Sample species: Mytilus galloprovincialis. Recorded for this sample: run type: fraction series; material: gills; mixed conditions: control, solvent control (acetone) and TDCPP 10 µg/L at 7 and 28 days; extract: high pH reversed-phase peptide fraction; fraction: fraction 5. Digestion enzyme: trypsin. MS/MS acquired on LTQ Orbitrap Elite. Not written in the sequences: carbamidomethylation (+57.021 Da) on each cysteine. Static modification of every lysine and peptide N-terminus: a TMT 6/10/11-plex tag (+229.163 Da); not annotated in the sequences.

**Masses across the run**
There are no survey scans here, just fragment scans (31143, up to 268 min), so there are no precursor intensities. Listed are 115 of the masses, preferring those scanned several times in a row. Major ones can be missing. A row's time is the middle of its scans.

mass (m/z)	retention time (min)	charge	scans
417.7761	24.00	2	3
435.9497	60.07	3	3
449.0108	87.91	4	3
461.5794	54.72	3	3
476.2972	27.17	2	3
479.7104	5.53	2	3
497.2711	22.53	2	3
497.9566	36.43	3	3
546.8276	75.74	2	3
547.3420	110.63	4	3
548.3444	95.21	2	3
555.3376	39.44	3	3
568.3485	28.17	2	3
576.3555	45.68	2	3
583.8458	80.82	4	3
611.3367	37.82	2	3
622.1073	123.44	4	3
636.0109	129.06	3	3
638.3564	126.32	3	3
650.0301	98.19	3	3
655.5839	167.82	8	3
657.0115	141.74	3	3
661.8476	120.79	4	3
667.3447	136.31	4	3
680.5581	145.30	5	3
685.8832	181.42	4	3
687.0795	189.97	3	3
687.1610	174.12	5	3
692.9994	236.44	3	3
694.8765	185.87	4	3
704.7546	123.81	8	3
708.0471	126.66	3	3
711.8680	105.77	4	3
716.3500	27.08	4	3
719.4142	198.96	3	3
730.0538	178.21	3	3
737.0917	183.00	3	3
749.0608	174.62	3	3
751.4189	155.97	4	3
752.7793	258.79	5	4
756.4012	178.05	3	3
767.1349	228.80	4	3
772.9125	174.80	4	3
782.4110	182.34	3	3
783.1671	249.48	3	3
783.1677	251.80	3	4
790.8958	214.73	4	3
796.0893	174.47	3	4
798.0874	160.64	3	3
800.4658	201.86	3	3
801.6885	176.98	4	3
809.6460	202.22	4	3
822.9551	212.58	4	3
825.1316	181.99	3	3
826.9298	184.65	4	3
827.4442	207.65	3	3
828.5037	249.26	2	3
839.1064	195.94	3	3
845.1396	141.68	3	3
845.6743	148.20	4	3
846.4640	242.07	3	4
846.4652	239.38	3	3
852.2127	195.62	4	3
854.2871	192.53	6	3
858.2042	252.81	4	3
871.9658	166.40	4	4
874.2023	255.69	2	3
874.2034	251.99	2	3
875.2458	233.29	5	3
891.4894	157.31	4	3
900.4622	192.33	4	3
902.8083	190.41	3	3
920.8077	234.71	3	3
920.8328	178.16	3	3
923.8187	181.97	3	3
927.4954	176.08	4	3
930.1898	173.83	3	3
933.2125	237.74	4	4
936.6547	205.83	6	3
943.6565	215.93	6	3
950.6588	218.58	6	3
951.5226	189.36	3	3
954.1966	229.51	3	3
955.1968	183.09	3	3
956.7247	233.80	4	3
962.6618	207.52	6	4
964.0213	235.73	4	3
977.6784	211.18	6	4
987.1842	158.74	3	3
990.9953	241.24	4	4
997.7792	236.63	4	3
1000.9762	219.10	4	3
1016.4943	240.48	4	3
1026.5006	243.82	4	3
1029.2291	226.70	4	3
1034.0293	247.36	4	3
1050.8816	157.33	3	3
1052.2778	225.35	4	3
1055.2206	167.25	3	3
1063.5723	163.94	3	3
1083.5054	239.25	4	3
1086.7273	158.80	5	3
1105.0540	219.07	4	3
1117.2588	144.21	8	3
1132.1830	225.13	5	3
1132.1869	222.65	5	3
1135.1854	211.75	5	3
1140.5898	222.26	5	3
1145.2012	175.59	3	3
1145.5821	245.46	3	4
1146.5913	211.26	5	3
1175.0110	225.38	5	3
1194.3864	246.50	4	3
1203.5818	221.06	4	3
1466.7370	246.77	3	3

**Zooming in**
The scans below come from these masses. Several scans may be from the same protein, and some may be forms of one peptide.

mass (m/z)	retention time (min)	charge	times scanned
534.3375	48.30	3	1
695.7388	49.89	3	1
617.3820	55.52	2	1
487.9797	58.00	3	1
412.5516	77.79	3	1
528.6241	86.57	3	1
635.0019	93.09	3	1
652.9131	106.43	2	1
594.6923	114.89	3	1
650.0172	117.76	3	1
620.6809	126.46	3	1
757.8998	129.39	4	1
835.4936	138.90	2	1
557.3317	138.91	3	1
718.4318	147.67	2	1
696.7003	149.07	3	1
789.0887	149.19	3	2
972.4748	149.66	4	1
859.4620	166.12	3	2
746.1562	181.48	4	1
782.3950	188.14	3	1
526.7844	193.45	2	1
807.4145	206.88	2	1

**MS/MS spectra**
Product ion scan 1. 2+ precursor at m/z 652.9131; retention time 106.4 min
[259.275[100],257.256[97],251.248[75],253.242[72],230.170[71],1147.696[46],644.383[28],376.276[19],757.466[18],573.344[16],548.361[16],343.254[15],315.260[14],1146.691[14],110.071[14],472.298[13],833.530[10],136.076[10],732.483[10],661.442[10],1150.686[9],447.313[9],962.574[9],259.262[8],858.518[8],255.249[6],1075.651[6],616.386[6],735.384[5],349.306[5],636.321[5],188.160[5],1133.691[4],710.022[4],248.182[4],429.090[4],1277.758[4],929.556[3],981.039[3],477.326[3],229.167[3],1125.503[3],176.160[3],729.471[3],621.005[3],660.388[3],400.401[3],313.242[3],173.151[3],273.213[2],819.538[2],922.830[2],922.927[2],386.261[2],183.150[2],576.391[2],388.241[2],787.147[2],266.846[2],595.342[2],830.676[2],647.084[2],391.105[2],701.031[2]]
Labelled peaks: y(1) +K (376.276) | y(2) +A (447.313) | y(3) +T (548.361) | y(4) +I (661.442) | y(5) +A (732.483) | y(6) +T (833.530) | y(7) +E (962.574) | b(1) +L (343.254) | b(2) +E (472.298) | b(3) +T (573.344) | b(4) +A (644.383) | b(5) +I (757.466) | b(6) +T (858.518) | b(7) +A (929.556) | a(1) (315.260) | a(4) (616.386) | a(5) (729.471) | intact tag (230.170)
Rank 1: LETAITAK, probability 99%

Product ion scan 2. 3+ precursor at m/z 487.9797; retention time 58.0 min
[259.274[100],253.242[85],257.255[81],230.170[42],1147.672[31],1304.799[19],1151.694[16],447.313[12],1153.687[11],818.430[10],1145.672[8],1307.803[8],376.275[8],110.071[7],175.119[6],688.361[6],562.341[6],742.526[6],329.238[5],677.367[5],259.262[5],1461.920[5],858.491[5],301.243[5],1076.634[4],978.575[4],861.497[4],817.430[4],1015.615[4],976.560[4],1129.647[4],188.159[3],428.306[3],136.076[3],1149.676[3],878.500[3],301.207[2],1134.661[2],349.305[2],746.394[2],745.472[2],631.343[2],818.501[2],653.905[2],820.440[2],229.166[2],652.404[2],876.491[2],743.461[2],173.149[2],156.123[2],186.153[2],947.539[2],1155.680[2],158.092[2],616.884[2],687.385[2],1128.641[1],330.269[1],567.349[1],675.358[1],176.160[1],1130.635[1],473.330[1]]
Labelled peaks: y(1) +K (376.275) | y(2) +A (447.313) | y(3) +D (562.341) | y(4) +D (677.367) | y(6)(2+) +VK (567.349) | b(1) +V (329.238) | b(2) +V (428.306) | b(5) +KDD (1015.615) | a(1) (301.243) | prec (1461.920) | intact tag (230.170)
Rank 1: VVKDDAK, probability 90%

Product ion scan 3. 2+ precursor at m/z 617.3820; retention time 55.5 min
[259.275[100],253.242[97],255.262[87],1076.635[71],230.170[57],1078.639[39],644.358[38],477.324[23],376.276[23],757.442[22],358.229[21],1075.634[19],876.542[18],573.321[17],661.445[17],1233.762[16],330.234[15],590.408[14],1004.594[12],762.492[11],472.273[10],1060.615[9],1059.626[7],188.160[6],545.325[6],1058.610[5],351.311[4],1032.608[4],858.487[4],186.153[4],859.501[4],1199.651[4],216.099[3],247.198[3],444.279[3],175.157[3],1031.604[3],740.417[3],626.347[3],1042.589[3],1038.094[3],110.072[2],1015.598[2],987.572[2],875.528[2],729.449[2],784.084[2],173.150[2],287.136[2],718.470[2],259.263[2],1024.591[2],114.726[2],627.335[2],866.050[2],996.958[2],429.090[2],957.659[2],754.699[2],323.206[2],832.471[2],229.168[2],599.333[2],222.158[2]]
Labelled peaks: y(1) +K (376.276) | y(2) +T (477.324) | y(3) +I (590.408) | y(4) +A (661.445) | y(5) +T (762.492) | y(6) +N (876.542) | b(1) +Q (358.229) | b(2) +N (472.273) | b(3) +T (573.321) | b(4) +A (644.358) | b(5) +I (757.442) | b(6) +T (858.487) | b(4)-H2O (626.347) | b(4)-NH3 (627.335) | b(5)-NH3 (740.417) | a(1) (330.234) | a(2) (444.279) | a(3) (545.325) | a(5) (729.449) | prec (1233.762) | internal-NTA (287.136) | intact tag (230.170)
Rank 1: QNTAITK, probability 99%

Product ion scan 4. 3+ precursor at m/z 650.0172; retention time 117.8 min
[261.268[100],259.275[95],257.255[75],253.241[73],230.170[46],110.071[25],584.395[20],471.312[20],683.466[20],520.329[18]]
Labelled peaks: y(3) +SGK (520.329) | b(3) +GAL (471.312) | b(4) +I (584.395) | b(5) +V (683.466) | H immonium (110.071) | intact tag (230.170)
Rank 1: GALIVFEGCDHSGK, probability 90%

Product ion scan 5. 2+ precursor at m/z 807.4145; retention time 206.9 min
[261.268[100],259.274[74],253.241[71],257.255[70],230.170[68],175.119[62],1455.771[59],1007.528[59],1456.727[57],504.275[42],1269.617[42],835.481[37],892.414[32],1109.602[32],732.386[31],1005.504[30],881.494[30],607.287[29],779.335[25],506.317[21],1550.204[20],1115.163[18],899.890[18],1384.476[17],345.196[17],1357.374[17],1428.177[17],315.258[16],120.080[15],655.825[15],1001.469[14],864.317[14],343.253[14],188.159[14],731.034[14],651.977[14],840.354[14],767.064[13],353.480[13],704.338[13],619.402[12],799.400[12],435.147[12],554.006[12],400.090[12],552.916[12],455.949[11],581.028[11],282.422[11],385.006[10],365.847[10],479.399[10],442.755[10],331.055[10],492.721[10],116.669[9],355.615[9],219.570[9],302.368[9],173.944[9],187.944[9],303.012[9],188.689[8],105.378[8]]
Labelled peaks: y(1) +R (175.119) | y(7) (835.481) | y(9) +GD (1007.528) | y(9)(2+) (504.275) | y(11) +FN[Deamidated] (1269.617) | b(1) +D (345.196) | b(3) +FN[Deamidated] (607.287) | b(5) +GD (779.335) | b(6) +L (892.414) | b(7) +L (1005.504) | internal-FN[Deamidated]GD (435.147) | F immonium (120.080) | intact tag (230.170)
Rank 1: DFN[Deamidated]GDLLVFMGR, probability 98%

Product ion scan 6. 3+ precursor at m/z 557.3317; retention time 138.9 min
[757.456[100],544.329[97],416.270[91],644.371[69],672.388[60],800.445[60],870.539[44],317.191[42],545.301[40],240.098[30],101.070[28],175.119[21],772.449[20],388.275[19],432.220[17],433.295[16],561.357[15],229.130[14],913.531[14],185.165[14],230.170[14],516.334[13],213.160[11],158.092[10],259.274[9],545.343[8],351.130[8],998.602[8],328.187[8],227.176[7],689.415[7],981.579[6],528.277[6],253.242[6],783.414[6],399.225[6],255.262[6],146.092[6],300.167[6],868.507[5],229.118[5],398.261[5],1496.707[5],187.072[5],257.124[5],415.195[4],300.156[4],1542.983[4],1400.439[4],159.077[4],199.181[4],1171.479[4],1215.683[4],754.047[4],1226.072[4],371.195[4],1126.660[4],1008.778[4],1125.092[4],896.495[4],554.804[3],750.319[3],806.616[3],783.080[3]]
Labelled peaks: y(1) +R (175.119) | y(3) +AA (317.191) | y(4) +D (432.220) | y(5) +L (545.301) | y(6) +V (644.371) | y(7) +L (757.456) | y(8) +L (870.539) | y(9) +Q (998.602) | y(10) +Q (1126.660) | b(2) +SV (416.270) | b(3) +Q (544.329) | b(4) +Q (672.388) | b(5) +Q (800.445) | b(6) +L (913.531) | y(1)-NH3 (158.092) | y(2)-NH3 (229.130) | y(3)-NH3 (300.167) | y(4)-NH3 (415.195) | y(5)-NH3 (528.277) | y(9)-NH3 (981.579) | b(2)-H2O (398.261) | b(5)-NH3 (783.414) | a(2) (388.275) | a(3) (516.334) | a(5) (772.449) | internal-DA-CO (159.077) | internal-LV-CO (185.165) | internal-DA (187.072) | internal-LL-CO (199.181) | internal-LV (213.160) | internal-LL (227.176) | internal-LD (229.118) | internal-QQ (257.124) | internal-LDA (300.156) | internal-VLD (328.187) | internal-LDAA (371.195) | internal-VLDA (399.225) | Q immonium (101.070) | intact tag (230.170)
Rank 1: SVQQQLLVLDAAR, probability 99%

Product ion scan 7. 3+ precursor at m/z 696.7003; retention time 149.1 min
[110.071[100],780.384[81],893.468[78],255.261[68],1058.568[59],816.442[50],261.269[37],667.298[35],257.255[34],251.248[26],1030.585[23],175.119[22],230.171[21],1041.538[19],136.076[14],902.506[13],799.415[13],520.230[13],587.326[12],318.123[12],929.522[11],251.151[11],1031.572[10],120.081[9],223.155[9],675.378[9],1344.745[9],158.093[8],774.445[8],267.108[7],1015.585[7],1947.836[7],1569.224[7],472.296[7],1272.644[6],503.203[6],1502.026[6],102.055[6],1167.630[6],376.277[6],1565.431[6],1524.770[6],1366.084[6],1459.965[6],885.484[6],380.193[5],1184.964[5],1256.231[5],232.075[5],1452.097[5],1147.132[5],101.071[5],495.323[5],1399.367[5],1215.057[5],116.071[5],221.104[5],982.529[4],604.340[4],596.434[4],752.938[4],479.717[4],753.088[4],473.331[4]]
Labelled peaks: y(1) +R (175.119) | y(4) +NAC (520.230) | y(5) +F (667.298) | y(6) +L (780.384) | y(7) +L (893.468) | y(10) +LEH (1272.644) | b(5) (816.442) | b(6) +L (929.522) | b(7) +E (1058.568) | y(1)-NH3 (158.093) | y(2)-NH3 (318.123) | y(4)-NH3 (503.203) | b(5)-NH3 (799.415) | b(7)-NH3 (1041.538) | internal-HL-CO (223.155) | internal-AC (232.075) | internal-HL (251.151) | internal-EH (267.108) | internal-LEH (380.193) | E immonium (102.055) | H immonium (110.071) | F immonium (120.081) | intact tag (230.171)
Rank 1: RSDLDLEHLLFNACR, probability 99%

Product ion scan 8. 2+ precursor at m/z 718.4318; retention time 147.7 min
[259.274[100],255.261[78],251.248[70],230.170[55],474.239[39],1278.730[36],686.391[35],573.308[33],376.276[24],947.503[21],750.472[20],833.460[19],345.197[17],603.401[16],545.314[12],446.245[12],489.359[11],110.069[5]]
Labelled peaks: y(1) +K (376.276) | y(2) +I (489.359) | y(3) +N (603.401) | y(4) +F (750.472) | b(1) +D (345.197) | b(2) +E (474.239) | b(3) +V (573.308) | b(4) +L (686.391) | b(5) +F (833.460) | b(6) +N (947.503) | a(2) (446.245) | a(3) (545.314) | intact tag (230.170)
Rank 1: DEVLFNIK, probability 99%

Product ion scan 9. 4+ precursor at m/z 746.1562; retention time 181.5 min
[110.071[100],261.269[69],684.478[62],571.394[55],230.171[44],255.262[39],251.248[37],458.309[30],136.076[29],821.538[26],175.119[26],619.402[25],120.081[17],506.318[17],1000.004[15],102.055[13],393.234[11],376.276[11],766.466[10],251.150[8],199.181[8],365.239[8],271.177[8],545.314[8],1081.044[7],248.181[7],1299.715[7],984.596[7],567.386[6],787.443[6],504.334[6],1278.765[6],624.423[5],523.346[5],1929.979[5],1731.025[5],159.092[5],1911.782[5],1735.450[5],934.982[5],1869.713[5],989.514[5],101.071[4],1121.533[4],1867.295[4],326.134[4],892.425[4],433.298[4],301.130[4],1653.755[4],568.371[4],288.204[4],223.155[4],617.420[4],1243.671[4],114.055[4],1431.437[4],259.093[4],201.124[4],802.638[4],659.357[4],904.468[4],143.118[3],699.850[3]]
Labelled peaks: y(1) +R (175.119) | y(2) +I (288.204) | y(4) +GI (458.309) | y(5) +L (571.394) | y(6) +L (684.478) | y(7) +H (821.538) | y(8) +Y (984.596) | y(11) +GEE (1299.715) | b(1) +Y (393.234) | b(2) +L (506.318) | b(3) +I (619.402) | b(4) +F (766.466) | b(12)(2+) (934.982) | b(14)(2+) +EY (1081.044) | y(2)-NH3 (271.177) | a(1) (365.239) | internal-HL-CO (223.155) | internal-HL (251.150) | internal-EE (259.093) | internal-YH (301.130) | internal-GEKD (659.357) | E immonium (102.055) | H immonium (110.071) | F immonium (120.081) | Y immonium (136.076) | intact tag (230.171)
Rank 1: YLIFGEKDEEGEEYHLLGIIR, probability 99%

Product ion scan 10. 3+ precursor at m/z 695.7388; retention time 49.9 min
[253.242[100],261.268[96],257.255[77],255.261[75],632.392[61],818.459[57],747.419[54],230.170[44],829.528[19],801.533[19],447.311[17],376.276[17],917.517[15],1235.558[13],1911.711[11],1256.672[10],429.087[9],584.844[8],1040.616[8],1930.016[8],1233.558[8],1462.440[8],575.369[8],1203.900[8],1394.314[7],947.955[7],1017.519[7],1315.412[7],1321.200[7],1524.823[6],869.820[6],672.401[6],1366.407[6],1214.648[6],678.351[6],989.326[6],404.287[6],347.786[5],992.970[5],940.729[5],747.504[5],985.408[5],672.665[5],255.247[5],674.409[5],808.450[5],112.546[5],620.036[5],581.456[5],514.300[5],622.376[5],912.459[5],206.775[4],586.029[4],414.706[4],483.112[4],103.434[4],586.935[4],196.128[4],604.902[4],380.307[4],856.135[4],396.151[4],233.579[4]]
Labelled peaks: y(1) +K (376.276) | y(2) +A (447.311) | y(3) +Q (575.369) | y(4) +G (632.392) | y(5) +N[Deamidated] (747.419) | y(6) +A (818.459) | y(7) +V (917.517) | y(10) +PNQ (1256.672) | b(4) (829.528) | b(6) +PN (1040.616) | b(7)(2+) +Q (584.844) | a(4) (801.533) | intact tag (230.170)
Rank 1: GKGQPNQVAN[Deamidated]GQAK, probability 99%

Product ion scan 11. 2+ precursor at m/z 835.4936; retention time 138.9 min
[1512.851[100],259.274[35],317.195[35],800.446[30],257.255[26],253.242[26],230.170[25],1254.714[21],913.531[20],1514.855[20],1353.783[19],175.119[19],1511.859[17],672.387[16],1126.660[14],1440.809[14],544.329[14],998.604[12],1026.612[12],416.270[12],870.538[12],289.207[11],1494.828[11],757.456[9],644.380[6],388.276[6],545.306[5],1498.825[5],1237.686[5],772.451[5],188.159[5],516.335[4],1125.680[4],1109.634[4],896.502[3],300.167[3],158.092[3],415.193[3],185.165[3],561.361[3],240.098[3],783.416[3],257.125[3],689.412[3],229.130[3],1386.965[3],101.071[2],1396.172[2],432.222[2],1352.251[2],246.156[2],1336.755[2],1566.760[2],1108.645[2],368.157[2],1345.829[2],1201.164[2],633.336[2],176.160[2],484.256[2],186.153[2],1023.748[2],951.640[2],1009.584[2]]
The same neutral mass as scan 6, at another charge and at about the same time. Shared peaks include that scan's y(3), y(4), y(5), y(6), y(7), y(8), y(9) and y(10).
Labelled peaks: y(1) +R (175.119) | y(2) +A (246.156) | y(3) +A (317.195) | y(4) +D (432.222) | y(5) +L (545.306) | y(6) +V (644.380) | y(7) +L (757.456) | y(8) +L (870.538) | y(9) +Q (998.604) | y(10) +Q (1126.660) | y(11) +Q (1254.714) | b(2) +SV (416.270) | b(3) +Q (544.329) | b(4) +Q (672.387) | b(5) +Q (800.446) | b(6) +L (913.531) | b(7) +L (1026.612) | b(8) +V (1125.680) | b(10) +LD (1353.783) | y(1)-NH3 (158.092) | y(2)-NH3 (229.130) | y(3)-NH3 (300.167) | y(4)-NH3 (415.193) | y(10)-NH3 (1109.634) | y(11)-NH3 (1237.686) | b(5)-NH3 (783.416) | b(6)-NH3 (896.502) | b(7)-NH3 (1009.584) | b(8)-NH3 (1108.645) | b(10)-NH3 (1336.755) | a(1) (289.207) | a(2) (388.276) | a(3) (516.335) | a(5) (772.451) | internal-QQ (257.125) | Q immonium (101.071) | intact tag (230.170)
Rank 1: SVQQQLLVLDAAR, probability 99%

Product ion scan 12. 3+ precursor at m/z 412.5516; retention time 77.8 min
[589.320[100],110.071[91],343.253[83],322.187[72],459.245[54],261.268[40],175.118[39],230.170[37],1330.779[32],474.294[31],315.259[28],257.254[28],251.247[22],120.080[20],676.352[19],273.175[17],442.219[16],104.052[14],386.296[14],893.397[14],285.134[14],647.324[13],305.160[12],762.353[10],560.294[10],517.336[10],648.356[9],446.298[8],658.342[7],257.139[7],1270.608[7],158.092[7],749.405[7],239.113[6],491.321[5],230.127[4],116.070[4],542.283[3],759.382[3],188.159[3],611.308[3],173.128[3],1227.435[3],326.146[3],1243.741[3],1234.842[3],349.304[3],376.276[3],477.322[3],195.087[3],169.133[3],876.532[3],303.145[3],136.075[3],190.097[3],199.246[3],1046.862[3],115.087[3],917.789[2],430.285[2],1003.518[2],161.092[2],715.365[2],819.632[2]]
Labelled peaks: y(1) +R (175.118) | y(2) +F (322.187) | y(3) +H (459.245) | y(3)(2+) (230.127) | y(4) +T (560.294) | y(5) +S (647.324) | y(6) +D (762.353) | y(7) +M (893.397) | b(1) +L (343.253) | b(2) +M (474.294) | b(3) +D (589.320) | b(4) +S (676.352) | y(1)-NH3 (158.092) | y(2)-NH3 (305.160) | y(3)-NH3 (442.219) | y(4)-H2O (542.283) | b(4)-H2O (658.342) | b(5)-H2O (759.382) | a(1) (315.259) | a(2) (446.298) | a(4) (648.356) | internal-TH (239.113) | internal-HF-CO (257.139) | internal-HF (285.134) | internal-STH (326.146) | M immonium (104.052) | H immonium (110.071) | F immonium (120.080) | intact tag (230.170)
Rank 1: LMDSTHFR, probability 99%

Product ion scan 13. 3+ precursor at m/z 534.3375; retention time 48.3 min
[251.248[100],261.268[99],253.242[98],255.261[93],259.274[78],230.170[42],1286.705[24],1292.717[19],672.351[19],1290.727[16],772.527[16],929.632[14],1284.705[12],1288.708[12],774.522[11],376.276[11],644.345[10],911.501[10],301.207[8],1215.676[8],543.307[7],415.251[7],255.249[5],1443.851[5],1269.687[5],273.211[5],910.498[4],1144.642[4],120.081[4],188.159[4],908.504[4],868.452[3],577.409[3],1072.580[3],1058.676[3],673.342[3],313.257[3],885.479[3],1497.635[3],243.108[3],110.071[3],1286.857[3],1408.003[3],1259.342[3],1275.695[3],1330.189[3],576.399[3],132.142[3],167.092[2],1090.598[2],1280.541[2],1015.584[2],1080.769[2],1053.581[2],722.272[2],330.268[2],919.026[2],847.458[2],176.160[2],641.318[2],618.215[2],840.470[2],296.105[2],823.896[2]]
Labelled peaks: y(1) +K (376.276) | b(1) +A (301.207) | b(2) +N (415.251) | b(3) +Q (543.307) | b(4) +E (672.351) | a(1) (273.211) | intact tag (230.170)
Rank 1: ANQEPVKK, probability 90%

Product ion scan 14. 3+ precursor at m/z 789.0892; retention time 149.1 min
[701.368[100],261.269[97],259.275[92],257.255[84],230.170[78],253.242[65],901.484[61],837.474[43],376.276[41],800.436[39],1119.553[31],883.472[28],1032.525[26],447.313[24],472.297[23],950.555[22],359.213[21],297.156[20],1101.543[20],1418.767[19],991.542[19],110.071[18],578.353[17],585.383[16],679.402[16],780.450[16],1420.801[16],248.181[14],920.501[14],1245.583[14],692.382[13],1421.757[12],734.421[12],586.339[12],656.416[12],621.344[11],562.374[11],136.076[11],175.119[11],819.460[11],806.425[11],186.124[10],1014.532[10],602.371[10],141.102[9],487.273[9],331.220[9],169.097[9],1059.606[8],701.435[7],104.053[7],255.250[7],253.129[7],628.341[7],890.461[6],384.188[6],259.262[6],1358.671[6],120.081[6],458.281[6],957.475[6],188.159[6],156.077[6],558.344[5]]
Labelled peaks: y(1) +K (376.276) | y(2) +A (447.313) | y(3) +M (578.353) | y(4) +T (679.402) | y(5) +T (780.450) | y(6) +G (837.474) | y(7) +L (950.555) | y(15)(2+) (890.461) | b(1) +E (359.213) | b(3) +AG (487.273) | b(4) +V (586.339) | b(5) +D (701.368) | b(6) +V (800.436) | b(7) +T (901.484) | b(8) +M (1032.525) | b(9) +S (1119.553) | y(6)-H2O (819.460) | b(7)-H2O (883.472) | b(9)-H2O (1101.543) | a(1) (331.220) | a(4) (558.344) | internal-PA-CO (141.102) | internal-PA (169.097) | internal-PAQ (297.156) | internal-SPAQ (384.188) | M immonium (104.053) | intact tag (230.170)
Rank 1: EAGVDVTMSPAQLGTTMAK, probability 99%

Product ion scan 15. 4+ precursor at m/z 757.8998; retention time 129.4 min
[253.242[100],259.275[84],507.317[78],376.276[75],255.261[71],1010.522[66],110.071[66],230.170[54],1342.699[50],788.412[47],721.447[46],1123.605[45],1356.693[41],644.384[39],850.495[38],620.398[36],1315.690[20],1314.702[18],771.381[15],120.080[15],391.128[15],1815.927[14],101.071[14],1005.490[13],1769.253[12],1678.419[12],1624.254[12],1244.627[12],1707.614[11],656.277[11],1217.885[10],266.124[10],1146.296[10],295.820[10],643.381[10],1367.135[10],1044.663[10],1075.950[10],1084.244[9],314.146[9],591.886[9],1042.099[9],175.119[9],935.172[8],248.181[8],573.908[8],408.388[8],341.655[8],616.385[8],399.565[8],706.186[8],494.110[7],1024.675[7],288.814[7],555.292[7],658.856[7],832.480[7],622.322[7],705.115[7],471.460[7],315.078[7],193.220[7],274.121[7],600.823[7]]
Labelled peaks: y(1) +K (376.276) | y(2) +M (507.317) | y(3) +I (620.398) | y(4) +T (721.447) | y(5) +E (850.495) | y(6) +C (1010.522) | y(7) +L (1123.605) | b(5) (788.412) | b(9)(2+) (622.322) | b(10) +V (1342.699) | y(5)-H2O (832.480) | b(5)-NH3 (771.381) | a(10) (1314.702) | internal-HQ (266.124) | internal-LC (274.121) | internal-QNA (314.146) | internal-CET (391.128) | internal-PPNFV (555.292) | Q immonium (101.071) | H immonium (110.071) | F immonium (120.080) | intact tag (230.170)
Rank 1: GTERDPPNFVHQNAILCETIMK, probability 90%

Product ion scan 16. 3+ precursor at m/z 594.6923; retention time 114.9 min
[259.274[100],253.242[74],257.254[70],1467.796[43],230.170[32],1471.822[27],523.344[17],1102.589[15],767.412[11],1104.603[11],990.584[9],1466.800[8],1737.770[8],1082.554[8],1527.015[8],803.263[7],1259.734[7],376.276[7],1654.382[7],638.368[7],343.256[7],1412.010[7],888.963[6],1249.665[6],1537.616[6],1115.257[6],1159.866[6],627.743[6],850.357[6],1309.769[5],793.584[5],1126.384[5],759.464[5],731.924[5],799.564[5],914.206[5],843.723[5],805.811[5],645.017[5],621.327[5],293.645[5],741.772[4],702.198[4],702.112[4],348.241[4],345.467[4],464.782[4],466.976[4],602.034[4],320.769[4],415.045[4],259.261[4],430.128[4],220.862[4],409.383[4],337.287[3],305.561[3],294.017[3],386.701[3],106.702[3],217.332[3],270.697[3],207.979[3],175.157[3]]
Labelled peaks: y(1) +K (376.276) | y(2) +F (523.344) | y(3) +D (638.368) | y(4) +E (767.412) | y(7) +ESV (1082.554) | b(1) +L (343.256) | b(7) (1259.734) | intact tag (230.170)
Rank 1: LKESVEDFK, probability 90%

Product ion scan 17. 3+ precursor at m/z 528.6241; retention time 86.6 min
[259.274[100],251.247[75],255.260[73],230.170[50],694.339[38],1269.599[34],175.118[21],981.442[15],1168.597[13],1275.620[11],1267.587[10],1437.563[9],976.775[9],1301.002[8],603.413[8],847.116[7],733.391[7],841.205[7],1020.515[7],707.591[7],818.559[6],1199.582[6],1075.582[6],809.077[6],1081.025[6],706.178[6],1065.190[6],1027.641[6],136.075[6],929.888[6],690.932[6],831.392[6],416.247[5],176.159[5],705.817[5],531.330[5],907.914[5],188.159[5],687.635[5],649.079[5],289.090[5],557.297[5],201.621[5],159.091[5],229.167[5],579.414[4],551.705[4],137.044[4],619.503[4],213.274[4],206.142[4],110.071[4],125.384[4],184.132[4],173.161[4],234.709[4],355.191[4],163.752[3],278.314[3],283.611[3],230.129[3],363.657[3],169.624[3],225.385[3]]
Labelled peaks: y(1) +R (175.118) | y(3) +KA (603.413) | y(8) (1168.597) | b(1) +W (416.247) | b(3) +YD (694.339) | b(6) +ATD (981.442) | Y immonium (136.075) | W immonium (159.091) | intact tag (230.170)
Rank 1: WYDATDKAR, probability 85% / other, probability 15%

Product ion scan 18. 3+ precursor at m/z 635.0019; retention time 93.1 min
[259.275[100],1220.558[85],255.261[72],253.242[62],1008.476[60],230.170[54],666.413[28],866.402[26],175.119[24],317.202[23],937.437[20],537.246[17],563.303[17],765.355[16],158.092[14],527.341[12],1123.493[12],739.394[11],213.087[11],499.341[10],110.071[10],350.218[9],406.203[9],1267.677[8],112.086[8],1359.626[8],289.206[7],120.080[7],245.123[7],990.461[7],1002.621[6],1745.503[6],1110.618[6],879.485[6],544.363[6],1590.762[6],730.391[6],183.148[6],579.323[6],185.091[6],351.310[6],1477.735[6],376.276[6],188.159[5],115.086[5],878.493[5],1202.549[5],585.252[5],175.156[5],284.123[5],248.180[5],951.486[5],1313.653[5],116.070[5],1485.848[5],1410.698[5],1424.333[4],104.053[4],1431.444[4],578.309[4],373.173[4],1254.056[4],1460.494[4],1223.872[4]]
Labelled peaks: y(1) +R (175.119) | y(4) +SGS (406.203) | y(5) +M (537.246) | y(7) +EV (765.355) | y(8) +T (866.402) | y(9) +A (937.437) | y(10) +A (1008.476) | y(11) +D (1123.493) | y(12) +P (1220.558) | b(1) +S (317.202) | b(3) +PI (527.341) | b(10) (1267.677) | y(1)-NH3 (158.092) | y(2)-NH3 (245.123) | y(10)-H2O (990.461) | y(12)-H2O (1202.549) | y(13)-NH3 (1359.626) | b(4)-NH3 (666.413) | b(6)-NH3 (878.493) | a(1) (289.206) | a(3) (499.341) | internal-PD-CO (185.091) | internal-PD (213.087) | internal-PDA (284.123) | internal-AATE (373.173) | internal-PIRPD (579.323) | internal-PDAATE (585.252) | M immonium (104.053) | R-NH3 immonium (112.086) | intact tag (230.170)
Rank 1: SPIRPDAATEVMSGSR, probability 99%

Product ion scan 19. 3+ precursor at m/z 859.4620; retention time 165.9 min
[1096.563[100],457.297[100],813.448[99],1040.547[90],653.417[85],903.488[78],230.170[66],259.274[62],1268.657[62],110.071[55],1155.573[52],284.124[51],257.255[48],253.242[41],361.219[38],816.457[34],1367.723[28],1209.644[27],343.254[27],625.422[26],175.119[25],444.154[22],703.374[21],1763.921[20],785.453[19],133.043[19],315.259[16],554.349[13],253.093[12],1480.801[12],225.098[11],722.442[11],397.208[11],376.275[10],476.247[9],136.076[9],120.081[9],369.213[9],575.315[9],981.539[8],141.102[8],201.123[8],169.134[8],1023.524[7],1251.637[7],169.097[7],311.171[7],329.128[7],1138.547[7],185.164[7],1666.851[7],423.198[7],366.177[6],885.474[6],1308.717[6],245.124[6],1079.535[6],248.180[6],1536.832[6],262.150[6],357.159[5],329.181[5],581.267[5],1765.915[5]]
Labelled peaks: y(1) +R (175.119) | y(2) +S (262.150) | y(3) +V (361.219) | y(4) +D (476.247) | y(5) +V (575.315) | y(6) +Q (703.374) | y(7) +I (816.457) | y(8) +S (903.488) | y(9) +H (1040.547) | y(10) +D (1155.573) | y(11) +I (1268.657) | y(12) +V (1367.723) | y(13) +L (1480.801) | y(16) +PAD (1763.921) | b(1) +I (343.254) | b(2) +N (457.297) | b(3) +P (554.349) | b(4) +V (653.417) | b(5) +C (813.448) | b(7) +PA (981.539) | b(8) +D (1096.563) | b(9) +L (1209.644) | b(10) +V (1308.717) | b(12) +ID (1536.832) | y(2)-NH3 (245.124) | y(8)-H2O (885.474) | y(9)-NH3 (1023.524) | y(10)-NH3 (1138.547) | y(11)-NH3 (1251.637) | b(8)-NH3 (1079.535) | a(1) (315.259) | a(4) (625.422) | a(5) (785.453) | internal-PA-CO (141.102) | internal-PA (169.097) | internal-SI (201.123) | internal-HS (225.098) | internal-DH (253.093) | internal-PAD (284.124) | internal-NPV (311.171) | internal-CPA (329.128) | internal-SIQ (329.181) | internal-PVC (357.159) | internal-IDH (366.177) | internal-PADL (397.208) | internal-CPAD (444.154) | H immonium (110.071) | C(cam) immonium (133.043) | intact tag (230.170)
Rank 1: INPVCPADLVIDHSIQVDVSR, probability 99%

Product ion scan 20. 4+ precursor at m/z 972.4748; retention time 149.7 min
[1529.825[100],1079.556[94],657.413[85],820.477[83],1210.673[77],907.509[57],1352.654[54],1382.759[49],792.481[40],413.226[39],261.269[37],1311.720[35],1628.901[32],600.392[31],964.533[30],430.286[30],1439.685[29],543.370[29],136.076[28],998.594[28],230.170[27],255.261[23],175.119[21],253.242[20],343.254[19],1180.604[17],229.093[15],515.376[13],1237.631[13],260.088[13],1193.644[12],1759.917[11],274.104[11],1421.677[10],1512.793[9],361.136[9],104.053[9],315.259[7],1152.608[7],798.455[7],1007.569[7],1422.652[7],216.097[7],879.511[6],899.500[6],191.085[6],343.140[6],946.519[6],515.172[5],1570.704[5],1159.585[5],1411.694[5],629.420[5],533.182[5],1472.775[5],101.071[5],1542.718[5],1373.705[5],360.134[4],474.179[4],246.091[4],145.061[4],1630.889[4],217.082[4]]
Labelled peaks: y(1) +R (175.119) | y(3) +TH (413.226) | y(6) +KLD (998.594) | y(8) +PD (1210.673) | y(9) +T (1311.720) | y(10) +A (1382.759) | y(11) +F (1529.825) | y(12) +V (1628.901) | b(1) +L (343.254) | b(2) +S (430.286) | b(3) +I (543.370) | b(4) +G (600.392) | b(5) +G (657.413) | b(6) +Y (820.477) | b(7) +S (907.509) | b(8) +G (964.533) | b(9) +D (1079.556) | b(10) +T (1180.604) | b(11) +G (1237.631) | b(12) +D (1352.654) | b(13) +S (1439.685) | y(8)-NH3 (1193.644) | y(11)-NH3 (1512.793) | b(8)-H2O (946.519) | b(13)-H2O (1421.677) | a(1) (315.259) | a(3) (515.376) | a(5) (629.420) | a(6) (792.481) | a(7) (879.511) | a(10) (1152.608) | a(13) (1411.694) | internal-SG (145.061) | internal-SQ (216.097) | internal-DT (217.082) | internal-NN (229.093) | internal-NM (246.091) | internal-SGD (260.088) | internal-GDT (274.104) | internal-NNM (360.134) | internal-SGDT (361.136) | internal-NNNM (474.179) | internal-PDKLD (798.455) | internal-PDKLDT (899.500) | Q immonium (101.071) | M immonium (104.053) | Y immonium (136.076) | intact tag (230.170)
Rank 1: LSIGGYSGDTGDSMSQNNNMVFATPDKLDTHR, probability 99%

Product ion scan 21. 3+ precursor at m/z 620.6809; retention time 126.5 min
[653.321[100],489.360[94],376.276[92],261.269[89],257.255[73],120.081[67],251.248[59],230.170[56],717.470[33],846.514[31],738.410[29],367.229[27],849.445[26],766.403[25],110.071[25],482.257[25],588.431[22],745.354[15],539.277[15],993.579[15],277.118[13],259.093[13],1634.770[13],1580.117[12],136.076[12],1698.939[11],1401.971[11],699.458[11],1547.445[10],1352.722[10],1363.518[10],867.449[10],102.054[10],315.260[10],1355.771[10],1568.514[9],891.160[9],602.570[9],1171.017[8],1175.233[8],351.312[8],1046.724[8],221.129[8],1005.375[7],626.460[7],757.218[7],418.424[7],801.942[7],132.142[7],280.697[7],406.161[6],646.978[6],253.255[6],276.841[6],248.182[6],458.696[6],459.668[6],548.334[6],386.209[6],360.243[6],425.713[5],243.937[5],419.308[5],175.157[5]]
Labelled peaks: y(1) +K (376.276) | y(2) +I (489.360) | y(3) +V (588.431) | y(4) +E (717.470) | y(5) +E (846.514) | y(6) +F (993.579) | b(1) +H (367.229) | b(2) +N[Deamidated] (482.257) | b(3) +G (539.277) | b(4) +N (653.321) | b(5) +I (766.403) | b(6) +T (867.449) | y(4)-H2O (699.458) | b(6)-H2O (849.445) | b(6)-NH3(2+) (425.713) | a(5) (738.410) | internal-EE (259.093) | internal-FE (277.118) | internal-FEE (406.161) | E immonium (102.054) | H immonium (110.071) | F immonium (120.081) | intact tag (230.170)
Rank 1: HN[Deamidated]GNITFEEVIK, probability 99%

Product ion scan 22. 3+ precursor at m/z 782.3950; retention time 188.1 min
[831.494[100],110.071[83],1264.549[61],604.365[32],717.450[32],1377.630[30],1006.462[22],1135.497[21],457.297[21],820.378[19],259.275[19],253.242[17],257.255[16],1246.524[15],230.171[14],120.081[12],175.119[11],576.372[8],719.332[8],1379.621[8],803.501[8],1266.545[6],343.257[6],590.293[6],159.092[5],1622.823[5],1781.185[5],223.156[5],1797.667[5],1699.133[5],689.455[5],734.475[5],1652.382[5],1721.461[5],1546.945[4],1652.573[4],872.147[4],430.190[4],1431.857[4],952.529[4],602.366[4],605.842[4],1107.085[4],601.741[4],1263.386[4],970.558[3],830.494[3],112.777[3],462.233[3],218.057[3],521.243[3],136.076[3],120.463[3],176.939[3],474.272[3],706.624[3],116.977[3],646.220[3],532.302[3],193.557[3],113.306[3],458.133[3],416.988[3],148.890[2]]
Labelled peaks: y(1) +R (175.119) | y(4) +ASE (462.233) | y(5) +Q (590.293) | y(6) +E (719.332) | y(7) +T (820.378) | y(8) +W (1006.462) | y(9) +E (1135.497) | y(10) +E (1264.549) | y(11) +L (1377.630) | b(1) +L (343.257) | b(2) +N (457.297) | b(3) +F (604.365) | b(4) +L (717.450) | b(5) +N (831.494) | b(8)(2+) +HLE (605.842) | y(10)-H2O (1246.524) | a(3) (576.372) | a(4) (689.455) | a(5) (803.501) | H immonium (110.071) | F immonium (120.081) | W immonium (159.092) | intact tag (230.171)
Rank 1: LNFLNHLEEWTEQASER, probability 99%

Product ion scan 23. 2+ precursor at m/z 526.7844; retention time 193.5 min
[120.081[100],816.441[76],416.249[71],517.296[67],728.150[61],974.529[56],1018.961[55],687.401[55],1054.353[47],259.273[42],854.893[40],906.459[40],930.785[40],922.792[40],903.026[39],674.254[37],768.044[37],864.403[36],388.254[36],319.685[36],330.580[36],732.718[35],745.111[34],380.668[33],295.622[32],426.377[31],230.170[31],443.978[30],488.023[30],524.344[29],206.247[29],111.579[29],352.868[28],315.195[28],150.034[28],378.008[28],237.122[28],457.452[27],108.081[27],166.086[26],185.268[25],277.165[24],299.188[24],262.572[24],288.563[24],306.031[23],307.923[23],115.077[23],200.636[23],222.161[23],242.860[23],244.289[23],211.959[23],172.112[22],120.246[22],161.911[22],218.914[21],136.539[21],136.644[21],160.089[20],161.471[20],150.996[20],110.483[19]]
Labelled peaks: y(1) +F (166.086) | y(2) +A (237.122) | b(1) +W (416.249) | b(2) +T (517.296) | b(4) +LG (687.401) | b(5) +E (816.441) | a(1) (388.254) | F immonium (120.081) | intact tag (230.170)
Rank 1: WTLGEAF, probability 98%

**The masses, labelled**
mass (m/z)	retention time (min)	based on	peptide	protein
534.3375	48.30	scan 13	ANQEPVKK	Protein FAM183A (A0A8B6HMQ7)
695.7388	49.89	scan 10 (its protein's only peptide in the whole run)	GKGQPNQVAN[Deamidated]GQAK	YTH domain-containing family protein (A0A8B6H3F8) (rests on one peptide)
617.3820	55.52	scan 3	QNTAITK	Protein FAM183A (A0A8B6HMQ7)
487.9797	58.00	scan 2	VVKDDAK	Uncharacterized protein (A0A8B6GAU2)
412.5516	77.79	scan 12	LMDSTHFR	Fibrinogen-related protein 8 (A0A0C5Q4F6)
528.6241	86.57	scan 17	WYDATDKAR	Uncharacterized protein (A0A8B6CXQ1)
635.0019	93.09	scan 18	SPIRPDAATEVMSGSR	Matrix metalloproteinase-14 (Membrane-inserted) (A0A8B6GWE8)
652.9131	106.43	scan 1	LETAITAK	Diaphanous 2 (A0A8B6H362)
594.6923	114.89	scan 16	LKESVEDFK	Uncharacterized protein (A0A8B6GAU2)
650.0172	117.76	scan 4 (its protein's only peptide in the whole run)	GALIVFEGCDHSGK	Thymidylate kinase (A0A8B6CD15) (rests on one peptide)
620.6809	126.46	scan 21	HN[Deamidated]GNITFEEVIK	Large ribosomal subunit protein uL11 (A0A8B6CEW5)
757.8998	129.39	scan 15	GTERDPPNFVHQNAILCETIMK	Protein FAM183A (A0A8B6HMQ7)
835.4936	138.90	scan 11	SVQQQLLVLDAAR	Uncharacterized protein (A0A8B6CXQ1)
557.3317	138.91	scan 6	SVQQQLLVLDAAR	Uncharacterized protein (A0A8B6CXQ1)
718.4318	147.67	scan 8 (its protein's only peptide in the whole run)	DEVLFNIK	Uncharacterized protein (A0A8B6BQZ3) (rests on one peptide)
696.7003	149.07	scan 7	RSDLDLEHLLFNACR	Uncharacterized protein (A0A8B6DHD3)
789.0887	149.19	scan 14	EAGVDVTMSPAQLGTTMAK	Succinate--CoA ligase [ADP/GDP-forming] subunit alpha, mitochondrial (A0A8B6FPV0)
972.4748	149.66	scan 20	LSIGGYSGDTGDSMSQNNNMVFATPDKLDTHR	Fibrinogen-related protein 8 (A0A0C5Q4F6)
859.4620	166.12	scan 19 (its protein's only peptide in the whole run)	INPVCPADLVIDHSIQVDVSR	Aconitate hydratase (A0A8B6GTU2) (rests on one peptide)
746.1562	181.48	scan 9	YLIFGEKDEEGEEYHLLGIIR	DUF4455 domain-containing protein (A0A8B6C920)
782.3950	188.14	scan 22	LNFLNHLEEWTEQASER	DUF4455 domain-containing protein (A0A8B6C920)
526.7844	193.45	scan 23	WTLGEAF	Uncharacterized protein (A0A8B6CXQ1)
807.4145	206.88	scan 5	DFN[Deamidated]GDLLVFMGR	Matrix metalloproteinase-14 (Membrane-inserted) (A0A8B6GWE8)

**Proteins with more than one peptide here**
- Scans 2 and 16: 2 peptides of Uncharacterized protein (MGAL_10B018132, A0A8B6GAU2). These scans cover residues 16-22 and 402-410 of its 457 residues.
- Scans 3, 13 and 15: 3 peptides of Protein FAM183A (MGAL_10B083064, A0A8B6HMQ7). These scans cover residues 8-29, 77-84 and 117-123 of its 139 residues.
- Scans 5 and 18: 2 peptides of Matrix metalloproteinase-14 (Membrane-inserted) (MGAL_10B064187, A0A8B6GWE8). These scans cover residues 307-318 and 343-358 of its 488 residues.
- Scans 6, 11, 17 and 23: 3 peptides of Uncharacterized protein (MGAL_10B001404, A0A8B6CXQ1). These scans cover residues 36-48, 191-199 and 296-302 of its 302 residues.
- Scans 9 and 22: 2 peptides of DUF4455 domain-containing protein (MGAL_10B074286, A0A8B6C920). These scans cover residues 694-710 and 1160-1180 of its 1503 residues.
- Scans 12 and 20: 2 peptides of Fibrinogen-related protein 8 (A0A0C5Q4F6). These scans cover residues 149-188 of its 249 residues.